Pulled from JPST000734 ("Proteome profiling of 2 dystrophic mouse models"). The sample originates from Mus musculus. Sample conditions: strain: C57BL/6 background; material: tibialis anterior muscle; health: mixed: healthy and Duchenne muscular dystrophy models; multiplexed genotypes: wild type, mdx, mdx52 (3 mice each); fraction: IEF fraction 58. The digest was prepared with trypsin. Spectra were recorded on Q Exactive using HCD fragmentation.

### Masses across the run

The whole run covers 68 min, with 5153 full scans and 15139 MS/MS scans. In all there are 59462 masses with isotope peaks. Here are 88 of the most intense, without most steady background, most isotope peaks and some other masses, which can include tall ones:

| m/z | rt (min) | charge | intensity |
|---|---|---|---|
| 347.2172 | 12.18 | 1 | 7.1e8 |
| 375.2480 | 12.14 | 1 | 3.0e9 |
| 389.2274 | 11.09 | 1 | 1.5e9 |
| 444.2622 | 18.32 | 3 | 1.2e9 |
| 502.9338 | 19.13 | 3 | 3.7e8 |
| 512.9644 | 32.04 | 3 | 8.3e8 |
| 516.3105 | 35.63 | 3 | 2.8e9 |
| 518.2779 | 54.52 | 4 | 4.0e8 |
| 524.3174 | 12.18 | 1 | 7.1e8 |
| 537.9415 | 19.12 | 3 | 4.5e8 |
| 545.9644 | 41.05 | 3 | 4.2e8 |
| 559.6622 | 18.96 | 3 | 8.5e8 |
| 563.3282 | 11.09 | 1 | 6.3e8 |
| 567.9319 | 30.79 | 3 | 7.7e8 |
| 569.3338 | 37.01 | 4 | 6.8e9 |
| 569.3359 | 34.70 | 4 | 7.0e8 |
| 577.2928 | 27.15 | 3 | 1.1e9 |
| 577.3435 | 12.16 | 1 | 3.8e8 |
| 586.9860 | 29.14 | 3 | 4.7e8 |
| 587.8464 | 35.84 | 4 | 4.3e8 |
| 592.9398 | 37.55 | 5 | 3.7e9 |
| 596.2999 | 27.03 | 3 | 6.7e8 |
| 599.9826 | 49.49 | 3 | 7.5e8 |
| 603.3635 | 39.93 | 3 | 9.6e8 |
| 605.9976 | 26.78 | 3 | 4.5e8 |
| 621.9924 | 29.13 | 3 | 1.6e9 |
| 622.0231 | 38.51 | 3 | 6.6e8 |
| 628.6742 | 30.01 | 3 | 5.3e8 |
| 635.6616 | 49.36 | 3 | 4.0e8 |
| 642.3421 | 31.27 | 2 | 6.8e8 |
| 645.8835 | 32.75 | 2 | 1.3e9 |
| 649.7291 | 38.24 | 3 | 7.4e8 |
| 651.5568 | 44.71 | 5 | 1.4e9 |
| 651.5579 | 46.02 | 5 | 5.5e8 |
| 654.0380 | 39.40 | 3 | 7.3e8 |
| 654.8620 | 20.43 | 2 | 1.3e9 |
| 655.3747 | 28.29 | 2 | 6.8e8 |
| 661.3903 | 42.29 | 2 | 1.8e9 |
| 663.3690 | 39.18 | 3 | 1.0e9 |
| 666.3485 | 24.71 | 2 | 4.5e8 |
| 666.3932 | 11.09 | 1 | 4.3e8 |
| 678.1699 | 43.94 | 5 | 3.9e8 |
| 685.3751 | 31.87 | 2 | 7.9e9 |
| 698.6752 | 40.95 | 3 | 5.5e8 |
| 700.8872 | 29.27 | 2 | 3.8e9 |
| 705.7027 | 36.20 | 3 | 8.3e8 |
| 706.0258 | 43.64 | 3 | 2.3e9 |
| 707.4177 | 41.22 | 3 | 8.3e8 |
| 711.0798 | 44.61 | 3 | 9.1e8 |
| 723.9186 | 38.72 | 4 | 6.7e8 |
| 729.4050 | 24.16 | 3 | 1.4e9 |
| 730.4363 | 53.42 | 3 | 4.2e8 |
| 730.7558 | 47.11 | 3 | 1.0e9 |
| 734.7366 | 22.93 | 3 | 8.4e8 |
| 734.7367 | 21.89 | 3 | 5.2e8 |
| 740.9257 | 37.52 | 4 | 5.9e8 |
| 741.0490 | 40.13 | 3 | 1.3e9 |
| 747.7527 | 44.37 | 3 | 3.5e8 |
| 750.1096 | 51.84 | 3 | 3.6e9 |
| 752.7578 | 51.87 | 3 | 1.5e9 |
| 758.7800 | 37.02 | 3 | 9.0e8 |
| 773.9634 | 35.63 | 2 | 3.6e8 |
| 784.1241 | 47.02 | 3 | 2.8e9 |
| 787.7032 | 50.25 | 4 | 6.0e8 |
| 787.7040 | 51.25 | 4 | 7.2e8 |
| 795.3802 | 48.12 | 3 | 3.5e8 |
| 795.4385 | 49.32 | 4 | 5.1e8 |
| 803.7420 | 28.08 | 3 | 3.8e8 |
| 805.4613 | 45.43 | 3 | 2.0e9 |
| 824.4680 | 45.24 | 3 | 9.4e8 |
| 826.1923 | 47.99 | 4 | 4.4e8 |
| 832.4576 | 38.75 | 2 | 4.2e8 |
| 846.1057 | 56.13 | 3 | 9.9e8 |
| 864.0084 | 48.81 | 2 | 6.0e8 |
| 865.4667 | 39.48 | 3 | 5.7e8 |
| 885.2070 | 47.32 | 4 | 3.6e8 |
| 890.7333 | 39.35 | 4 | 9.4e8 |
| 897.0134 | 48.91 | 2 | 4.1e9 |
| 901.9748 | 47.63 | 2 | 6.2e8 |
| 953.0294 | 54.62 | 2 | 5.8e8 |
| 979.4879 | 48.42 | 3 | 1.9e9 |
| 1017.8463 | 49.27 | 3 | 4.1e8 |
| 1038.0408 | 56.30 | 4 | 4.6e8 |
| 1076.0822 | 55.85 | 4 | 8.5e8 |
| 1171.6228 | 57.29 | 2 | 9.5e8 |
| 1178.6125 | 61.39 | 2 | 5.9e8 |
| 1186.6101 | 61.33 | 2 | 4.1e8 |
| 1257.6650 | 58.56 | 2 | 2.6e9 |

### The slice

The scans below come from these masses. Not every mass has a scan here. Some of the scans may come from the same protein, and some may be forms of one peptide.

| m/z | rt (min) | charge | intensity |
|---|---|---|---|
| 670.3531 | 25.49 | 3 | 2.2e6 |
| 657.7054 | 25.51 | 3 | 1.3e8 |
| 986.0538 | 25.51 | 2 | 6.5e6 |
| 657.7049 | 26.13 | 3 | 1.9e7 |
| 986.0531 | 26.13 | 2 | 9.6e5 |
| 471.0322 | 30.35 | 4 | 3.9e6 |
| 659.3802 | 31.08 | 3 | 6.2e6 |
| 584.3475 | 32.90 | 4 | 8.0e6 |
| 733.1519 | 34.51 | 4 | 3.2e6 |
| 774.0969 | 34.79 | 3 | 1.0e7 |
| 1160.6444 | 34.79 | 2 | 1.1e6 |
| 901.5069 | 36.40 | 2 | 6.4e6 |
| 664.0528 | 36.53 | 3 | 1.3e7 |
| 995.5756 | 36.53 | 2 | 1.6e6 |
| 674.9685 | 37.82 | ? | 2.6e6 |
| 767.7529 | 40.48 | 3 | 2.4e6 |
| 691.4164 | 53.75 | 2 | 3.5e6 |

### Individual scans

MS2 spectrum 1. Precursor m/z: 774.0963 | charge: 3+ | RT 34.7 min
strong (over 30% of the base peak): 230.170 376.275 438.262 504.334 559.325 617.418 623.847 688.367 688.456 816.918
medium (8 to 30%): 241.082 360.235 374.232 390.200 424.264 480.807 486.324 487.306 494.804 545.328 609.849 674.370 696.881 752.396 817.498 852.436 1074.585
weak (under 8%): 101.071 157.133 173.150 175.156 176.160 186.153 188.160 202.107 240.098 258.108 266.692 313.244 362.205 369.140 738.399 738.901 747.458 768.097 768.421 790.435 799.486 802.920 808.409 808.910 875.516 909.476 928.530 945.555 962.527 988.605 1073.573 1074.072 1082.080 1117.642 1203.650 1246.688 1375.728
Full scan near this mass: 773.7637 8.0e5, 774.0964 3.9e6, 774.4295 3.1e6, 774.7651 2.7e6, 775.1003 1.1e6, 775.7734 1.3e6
Best match: (tmt)-C(cam)K(tmt)QLEEEQQ(deam)ALQK(tmt)
Est. probability: 0.99
Not ruled out: none close
Ions assigned: {"101.071": "Imm-Q", "230.170": "cleaved tag", "240.098": "int. EQ-18", "258.108": "int. EQ", "362.205": "a1", "374.232": "b2^2", "376.275": "y1", "390.200": "b1", "438.262": "b3^2", "486.324": "y2-18", "487.306": "y2-17", "494.804": "b4^2", "504.334": "y2", "559.325": "b5^2", "617.418": "y3", "623.847": "b6^2", "688.367": "b7^2", "688.456": "y4", "747.458": "b2", "752.396": "b8^2", "768.097": "precursor-18^3", "768.421": "precursor-17^3", "808.409": "b9-17^2", "808.910": "b9-17^2 M+1", "816.918": "b9^2", "817.498": "y5", "852.436": "b10^2", "875.516": "b3", "928.530": "y6-17", "945.555": "y6", "988.605": "b4", "1117.642": "b5", "1203.650": "y8", "1246.688": "b6", "1375.728": "b7"}

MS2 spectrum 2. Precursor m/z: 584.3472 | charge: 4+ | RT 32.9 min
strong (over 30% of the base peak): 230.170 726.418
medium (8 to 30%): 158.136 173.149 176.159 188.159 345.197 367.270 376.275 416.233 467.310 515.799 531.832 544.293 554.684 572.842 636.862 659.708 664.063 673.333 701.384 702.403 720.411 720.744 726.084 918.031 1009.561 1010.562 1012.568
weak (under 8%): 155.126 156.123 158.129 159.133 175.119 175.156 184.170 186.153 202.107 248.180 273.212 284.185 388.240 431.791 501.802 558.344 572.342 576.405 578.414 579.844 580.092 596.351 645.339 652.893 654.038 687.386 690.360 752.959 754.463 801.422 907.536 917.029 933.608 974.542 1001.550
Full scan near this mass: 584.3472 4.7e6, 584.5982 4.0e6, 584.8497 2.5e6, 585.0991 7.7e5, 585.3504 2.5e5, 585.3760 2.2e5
Best match: (tmt)-DAQEK(tmt)LEQ(deam)AEK(tmt)K(tmt)
Est. probability: 0.99
Not ruled out: none close
Ions assigned: {"230.170": "cleaved tag", "345.197": "b1", "367.270": "y2^2", "376.275": "y1", "388.240": "a2", "416.233": "b2", "431.791": "y3^2", "467.310": "y4^2", "515.799": "b5^2", "531.832": "y5^2", "544.293": "b3", "554.684": "y8^3", "558.344": "int. AEK(tmt)", "572.342": "b6^2", "572.842": "b6^2 M+1", "579.844": "precursor-18^4", "580.092": "precursor-17^4", "596.351": "y6^2", "636.862": "b7^2", "645.339": "a4", "652.893": "y7^2", "664.063": "y11^3", "673.333": "b4", "687.386": "int. Q(deam)AEK(tmt)", "701.384": "b8^2", "801.422": "b10^2", "933.608": "y4"}

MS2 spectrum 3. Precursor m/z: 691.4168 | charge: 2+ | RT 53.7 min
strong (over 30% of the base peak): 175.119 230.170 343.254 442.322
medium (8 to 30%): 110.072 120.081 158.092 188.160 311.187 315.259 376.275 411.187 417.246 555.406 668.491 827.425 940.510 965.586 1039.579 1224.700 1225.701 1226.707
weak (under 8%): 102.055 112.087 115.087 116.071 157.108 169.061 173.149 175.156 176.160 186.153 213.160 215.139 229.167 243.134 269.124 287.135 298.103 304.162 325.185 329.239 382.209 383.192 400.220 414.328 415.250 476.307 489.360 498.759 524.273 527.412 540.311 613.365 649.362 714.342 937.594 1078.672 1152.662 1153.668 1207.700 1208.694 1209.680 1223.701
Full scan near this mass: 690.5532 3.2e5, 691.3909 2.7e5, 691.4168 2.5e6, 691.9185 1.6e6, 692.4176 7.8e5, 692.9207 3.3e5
Best match: (tmt)-LVILE(-h2o)GELER
Est. probability: 0.45
Not ruled out: (tmt)-LVILEGE(-h2o)LER (0.45)
The doubt is over which residue is modified.
Ions assigned under the best match: {"102.055": "Imm-E", "112.087": "Imm-R-17", "157.108": "y1-18", "158.092": "y1-17", "169.061": "int. E(-h2o)G", "175.119": "y1", "213.160": "int. VI", "215.139": "int. EL-28", "230.170": "cleaved tag", "243.134": "int. EL", "287.135": "y2-17", "298.103": "int. E(-h2o)GE", "304.162": "y2", "315.259": "a1", "343.254": "b1", "400.220": "y3-17", "411.187": "int. LE(-h2o)GE", "414.328": "a2", "417.246": "y3", "442.322": "b2", "527.412": "a3", "555.406": "b3", "668.491": "b4", "714.342": "y6", "827.425": "y7", "937.594": "a7", "940.510": "y8", "965.586": "b7", "1039.579": "y9", "1078.672": "b8"}

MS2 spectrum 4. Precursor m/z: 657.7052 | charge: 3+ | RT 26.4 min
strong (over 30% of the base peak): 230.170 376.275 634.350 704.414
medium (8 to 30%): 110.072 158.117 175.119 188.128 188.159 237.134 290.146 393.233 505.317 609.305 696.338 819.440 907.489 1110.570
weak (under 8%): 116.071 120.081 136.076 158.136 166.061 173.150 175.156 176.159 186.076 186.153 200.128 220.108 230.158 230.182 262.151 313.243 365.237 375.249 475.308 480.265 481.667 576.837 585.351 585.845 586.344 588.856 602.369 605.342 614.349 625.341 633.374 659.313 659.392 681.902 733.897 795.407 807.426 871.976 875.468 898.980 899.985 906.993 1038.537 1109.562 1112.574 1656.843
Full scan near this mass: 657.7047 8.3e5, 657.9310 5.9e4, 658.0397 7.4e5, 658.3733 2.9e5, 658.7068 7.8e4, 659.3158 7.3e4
Best match: (tmt)-YSESVK(tmt)DAQEK(tmt)
Est. probability: 0.99
Not ruled out: none close
Ions assigned: {"136.076": "Imm-Y", "230.170": "cleaved tag", "365.237": "a1", "376.275": "y1", "393.233": "b1", "480.265": "b2", "505.317": "y2", "576.837": "b6^2", "588.856": "y6^2", "609.305": "b3", "625.341": "b7-18^2", "633.374": "y3", "634.350": "b7^2", "659.392": "int. SVK(tmt)D", "681.902": "y8^2", "696.338": "b4", "704.414": "y4", "733.897": "b9^2", "795.407": "b5", "819.440": "y5"}

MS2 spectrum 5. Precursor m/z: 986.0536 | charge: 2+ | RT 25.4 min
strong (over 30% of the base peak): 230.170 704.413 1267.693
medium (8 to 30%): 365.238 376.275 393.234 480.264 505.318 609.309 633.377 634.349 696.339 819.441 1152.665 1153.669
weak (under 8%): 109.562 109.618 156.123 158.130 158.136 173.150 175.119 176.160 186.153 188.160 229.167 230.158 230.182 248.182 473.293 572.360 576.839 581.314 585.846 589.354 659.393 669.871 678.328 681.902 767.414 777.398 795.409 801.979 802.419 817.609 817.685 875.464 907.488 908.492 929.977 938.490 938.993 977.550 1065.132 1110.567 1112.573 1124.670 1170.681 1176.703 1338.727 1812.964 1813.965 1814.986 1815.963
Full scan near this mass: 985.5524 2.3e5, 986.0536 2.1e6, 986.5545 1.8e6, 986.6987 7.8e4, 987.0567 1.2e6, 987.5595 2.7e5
The same neutral mass as scan 4, at another charge. Shared peaks include scan 4's b6^2, b7^2, y1, y2, y3, y4, y5 and y8^2.
Best match: (tmt)-YSESVK(tmt)DAQEK(tmt)
Est. probability: 0.99
Not ruled out: none close
Ions assigned: {"230.170": "cleaved tag", "365.238": "a1", "376.275": "y1", "393.234": "b1", "473.293": "int. K(tmt)D", "480.264": "b2", "505.318": "y2", "572.360": "int. VK(tmt)D", "576.839": "b6^2", "581.314": "a3", "609.309": "b3", "633.377": "y3", "634.349": "b7^2", "659.393": "int. SVK(tmt)D", "669.871": "b8^2", "678.328": "b4-18", "681.902": "y8^2", "696.339": "b4", "704.413": "y4", "767.414": "a5", "777.398": "b5-18", "795.409": "b5", "802.419": "y5-17", "819.441": "y5", "1124.670": "a6", "1152.665": "b6", "1153.669": "b6 M+1", "1176.703": "y6", "1267.693": "b7", "1338.727": "b8"}

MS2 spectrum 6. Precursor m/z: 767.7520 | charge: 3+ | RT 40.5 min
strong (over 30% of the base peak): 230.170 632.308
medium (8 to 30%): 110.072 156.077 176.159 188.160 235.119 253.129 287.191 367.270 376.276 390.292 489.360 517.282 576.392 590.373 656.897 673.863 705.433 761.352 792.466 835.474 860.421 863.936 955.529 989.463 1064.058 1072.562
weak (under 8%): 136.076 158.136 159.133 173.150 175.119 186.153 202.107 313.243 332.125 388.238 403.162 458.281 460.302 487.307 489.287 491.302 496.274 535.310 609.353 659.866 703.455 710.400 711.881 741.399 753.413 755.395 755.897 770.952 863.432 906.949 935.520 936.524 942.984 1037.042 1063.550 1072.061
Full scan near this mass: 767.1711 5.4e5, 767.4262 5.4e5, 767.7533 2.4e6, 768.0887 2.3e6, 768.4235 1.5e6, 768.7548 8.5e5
Best match: unassigned

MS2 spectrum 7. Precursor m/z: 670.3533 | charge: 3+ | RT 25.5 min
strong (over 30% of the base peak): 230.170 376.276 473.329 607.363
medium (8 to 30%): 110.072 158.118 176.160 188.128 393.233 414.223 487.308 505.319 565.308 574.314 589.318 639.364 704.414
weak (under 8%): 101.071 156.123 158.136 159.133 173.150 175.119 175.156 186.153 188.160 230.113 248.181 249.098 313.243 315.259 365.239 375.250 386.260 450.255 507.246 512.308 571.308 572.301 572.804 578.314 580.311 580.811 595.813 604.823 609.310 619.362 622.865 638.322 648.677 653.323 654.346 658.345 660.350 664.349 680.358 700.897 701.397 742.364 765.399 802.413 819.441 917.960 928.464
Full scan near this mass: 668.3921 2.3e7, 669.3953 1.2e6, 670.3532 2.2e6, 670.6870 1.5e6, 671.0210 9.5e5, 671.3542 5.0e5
Best match: no confident match

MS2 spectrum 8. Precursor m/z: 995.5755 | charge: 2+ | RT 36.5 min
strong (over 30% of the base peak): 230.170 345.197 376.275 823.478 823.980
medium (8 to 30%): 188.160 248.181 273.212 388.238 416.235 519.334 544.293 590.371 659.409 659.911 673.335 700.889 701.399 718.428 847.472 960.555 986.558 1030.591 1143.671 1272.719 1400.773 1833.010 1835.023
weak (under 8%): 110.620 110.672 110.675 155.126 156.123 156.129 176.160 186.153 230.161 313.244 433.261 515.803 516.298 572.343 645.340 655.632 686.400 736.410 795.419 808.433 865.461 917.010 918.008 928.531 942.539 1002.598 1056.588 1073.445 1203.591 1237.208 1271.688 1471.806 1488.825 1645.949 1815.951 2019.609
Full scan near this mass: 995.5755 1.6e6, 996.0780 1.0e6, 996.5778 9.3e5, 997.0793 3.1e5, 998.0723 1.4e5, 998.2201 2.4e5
Against scan 2, this peptide measures about 344.22 Da lighter. Shared peaks include that scan's b1, b2, b3, b4, b5^2, b6^2 and y1.
Best match: (tmt)-DAQEK(tmt)LEQAE(me)K(tmt)
Est. probability: 0.90
Not ruled out: none close
Ions assigned: {"230.170": "cleaved tag", "345.197": "b1", "376.275": "y1", "388.238": "a2", "416.235": "b2", "515.803": "b5^2", "516.298": "a3", "519.334": "y2", "544.293": "b3", "572.343": "b6^2", "590.371": "y3", "645.340": "a4", "659.409": "y7^2", "659.911": "y7^2 M+1", "673.335": "b4", "686.400": "int. AQEK(tmt)", "700.889": "b8^2", "701.399": "y4-17", "718.428": "y4", "736.410": "b9^2", "823.478": "y10^2", "823.980": "y10^2 M+1", "847.472": "y5", "942.539": "y6-18", "960.555": "y6", "1002.598": "a5", "1030.591": "b5", "1143.671": "b6", "1272.719": "b7", "1400.773": "b8", "1471.806": "b9", "1645.949": "y10"}

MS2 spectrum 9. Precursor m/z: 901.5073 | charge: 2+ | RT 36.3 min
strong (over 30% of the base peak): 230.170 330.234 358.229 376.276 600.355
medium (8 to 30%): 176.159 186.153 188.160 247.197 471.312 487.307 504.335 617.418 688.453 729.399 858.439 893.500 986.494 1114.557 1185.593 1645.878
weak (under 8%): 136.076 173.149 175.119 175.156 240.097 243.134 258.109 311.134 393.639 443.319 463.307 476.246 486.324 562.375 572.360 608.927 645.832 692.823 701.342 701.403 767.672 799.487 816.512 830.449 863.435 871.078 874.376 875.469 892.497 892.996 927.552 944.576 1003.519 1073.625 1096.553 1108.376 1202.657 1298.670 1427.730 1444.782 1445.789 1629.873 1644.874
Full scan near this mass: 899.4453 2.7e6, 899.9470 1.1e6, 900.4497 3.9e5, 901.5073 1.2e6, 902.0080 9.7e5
Relative to scan 1, the neutral mass is about 518.27 Da lighter. The peaks in common include scan 1's y1, y2, y3 and y4.
Best match: (tmt)-QLEEEQQALQK(tmt)
Est. probability: 0.99
Not ruled out: none close
Ions assigned: {"230.170": "cleaved tag", "240.097": "int. EQ-18", "243.134": "int. LE", "258.109": "int. EQ", "330.234": "a1", "358.229": "b1", "376.276": "y1", "443.319": "a2", "471.312": "b2", "486.324": "y2-18", "487.307": "y2-17", "504.335": "y2", "572.360": "a3", "600.355": "b3", "617.418": "y3", "688.453": "y4", "701.403": "a4", "729.399": "b4", "799.487": "y5-17", "816.512": "y5", "830.449": "a5", "858.439": "b5", "892.497": "precursor-18^2", "892.996": "precursor-17^2", "893.500": "precursor-17^2 M+1", "927.552": "y6-17", "944.576": "y6", "986.494": "b6", "1096.553": "b7-18", "1114.557": "b7", "1185.593": "b8", "1202.657": "y8", "1298.670": "b9", "1444.782": "y10", "1445.789": "y10 M+1"}

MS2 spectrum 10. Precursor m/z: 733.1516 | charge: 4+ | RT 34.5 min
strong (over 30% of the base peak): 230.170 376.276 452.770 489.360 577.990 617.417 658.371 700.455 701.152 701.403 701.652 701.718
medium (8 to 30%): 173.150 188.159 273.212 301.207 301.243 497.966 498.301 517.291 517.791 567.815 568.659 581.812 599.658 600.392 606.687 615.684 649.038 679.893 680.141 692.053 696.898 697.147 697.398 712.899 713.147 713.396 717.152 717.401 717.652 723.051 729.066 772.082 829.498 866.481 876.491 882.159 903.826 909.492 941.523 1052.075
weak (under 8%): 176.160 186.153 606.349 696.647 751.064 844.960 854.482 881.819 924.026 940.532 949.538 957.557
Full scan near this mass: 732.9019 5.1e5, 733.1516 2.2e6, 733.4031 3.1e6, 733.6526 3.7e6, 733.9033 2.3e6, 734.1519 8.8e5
Best match: (tmt)-AMK(tmt)DEEK(tmt)M(ox)ELQEM(ox)QLK(tmt)
Est. probability: 0.98
Not ruled out: none close
Ions assigned: {"230.170": "cleaved tag", "273.212": "a1", "301.207": "b1", "376.276": "y1", "452.770": "b4^2", "489.360": "y2", "517.291": "b5^2", "517.791": "b5^2 M+1", "581.812": "b6^2", "600.392": "y3-17", "617.417": "y3", "700.455": "y4-64", "717.152": "precursor-64^4", "717.401": "precursor-64^4 M+1", "717.652": "precursor-64^4 M+2", "829.498": "y5-64", "957.557": "y6-64"}

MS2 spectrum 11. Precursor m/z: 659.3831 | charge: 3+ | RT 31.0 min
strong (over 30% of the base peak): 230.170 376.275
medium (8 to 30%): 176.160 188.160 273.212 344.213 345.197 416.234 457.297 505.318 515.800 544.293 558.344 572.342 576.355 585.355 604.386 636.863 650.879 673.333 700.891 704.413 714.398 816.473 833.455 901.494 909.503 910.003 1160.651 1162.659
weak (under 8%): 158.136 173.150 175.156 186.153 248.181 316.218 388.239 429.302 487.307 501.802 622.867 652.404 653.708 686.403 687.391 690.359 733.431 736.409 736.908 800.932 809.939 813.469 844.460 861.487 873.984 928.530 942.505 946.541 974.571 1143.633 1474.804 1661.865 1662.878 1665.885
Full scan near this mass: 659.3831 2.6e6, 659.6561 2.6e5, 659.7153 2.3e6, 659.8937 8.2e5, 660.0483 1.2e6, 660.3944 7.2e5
Compared with scan 8, the neutral mass is about 14.01 Da lighter. Shared peaks include that scan's b2, b3, b4, b5^2, b6^2, b8^2, b9^2 and y1. Shifted by that mass: that scan's y2 to 505.318, y3 to 576.355, y4 to 704.413, y5 to 833.455, y6 to 946.541.
Best match: (tmt)-DAQEK(tmt)LEQAEK(tmt)
Est. probability: 0.99
Not ruled out: none close
Ions assigned: {"230.170": "cleaved tag", "345.197": "b1", "376.275": "y1", "388.239": "a2", "416.234": "b2", "487.307": "y2-18", "505.318": "y2", "515.800": "b5^2", "544.293": "b3", "558.344": "y3-18", "572.342": "b6^2", "576.355": "y3", "636.863": "b7^2", "652.404": "y7^2", "653.708": "precursor-17^3", "673.333": "b4", "686.403": "y4-18", "687.391": "y4-17", "700.891": "b8^2", "704.413": "y4", "736.409": "b9^2", "736.908": "b9^2 M+1", "800.932": "b10^2", "816.473": "y10^2", "833.455": "y5", "928.530": "y6-18", "946.541": "y6"}

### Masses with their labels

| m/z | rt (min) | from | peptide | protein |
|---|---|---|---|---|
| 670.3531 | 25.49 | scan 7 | unknown | - |
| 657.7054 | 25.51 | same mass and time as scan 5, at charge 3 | (tmt)-YSESVK(tmt)DAQEK(tmt) | Tpm2 |
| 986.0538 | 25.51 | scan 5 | (tmt)-YSESVK(tmt)DAQEK(tmt) | Tpm2 |
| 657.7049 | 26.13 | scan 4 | (tmt)-YSESVK(tmt)DAQEK(tmt) | Tpm2 |
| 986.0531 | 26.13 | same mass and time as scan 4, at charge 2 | (tmt)-YSESVK(tmt)DAQEK(tmt) | Tpm2 |
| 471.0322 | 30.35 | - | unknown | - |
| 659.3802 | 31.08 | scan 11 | (tmt)-DAQEK(tmt)LEQAEK(tmt) | Tpm2 |
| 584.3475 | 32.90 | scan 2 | (tmt)-DAQEK(tmt)LEQ(deam)AEK(tmt)K(tmt) | Tpm2 |
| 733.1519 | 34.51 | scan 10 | (tmt)-AMK(tmt)DEEK(tmt)M(ox)ELQEM(ox)QLK(tmt) | Tpm2 |
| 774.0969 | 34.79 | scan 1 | (tmt)-C(cam)K(tmt)QLEEEQQ(deam)ALQK(tmt) | Tpm2 |
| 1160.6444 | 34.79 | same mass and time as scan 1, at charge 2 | (tmt)-C(cam)K(tmt)QLEEEQQ(deam)ALQK(tmt) | Tpm2 |
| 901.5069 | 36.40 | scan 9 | (tmt)-QLEEEQQALQK(tmt) | Tpm2 |
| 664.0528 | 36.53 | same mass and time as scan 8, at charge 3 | (tmt)-DAQEK(tmt)LEQAE(me)K(tmt) | Tpm2 |
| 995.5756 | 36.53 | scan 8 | (tmt)-DAQEK(tmt)LEQAE(me)K(tmt) | Tpm2 |
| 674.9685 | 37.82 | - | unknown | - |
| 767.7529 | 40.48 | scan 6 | unknown | - |
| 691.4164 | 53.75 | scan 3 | (tmt)-LVILE(-h2o)GELER (site uncertain) | Tpm2 |

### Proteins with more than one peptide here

- Scans 1, 2, 3, 4, 5, 8, 9, 10 and 11: 7 peptides of Tropomyosin beta chain (Tpm2, P58774). These scans cover residues 36-48, 60-77, 134-149 and 169-178 of its 284 residues.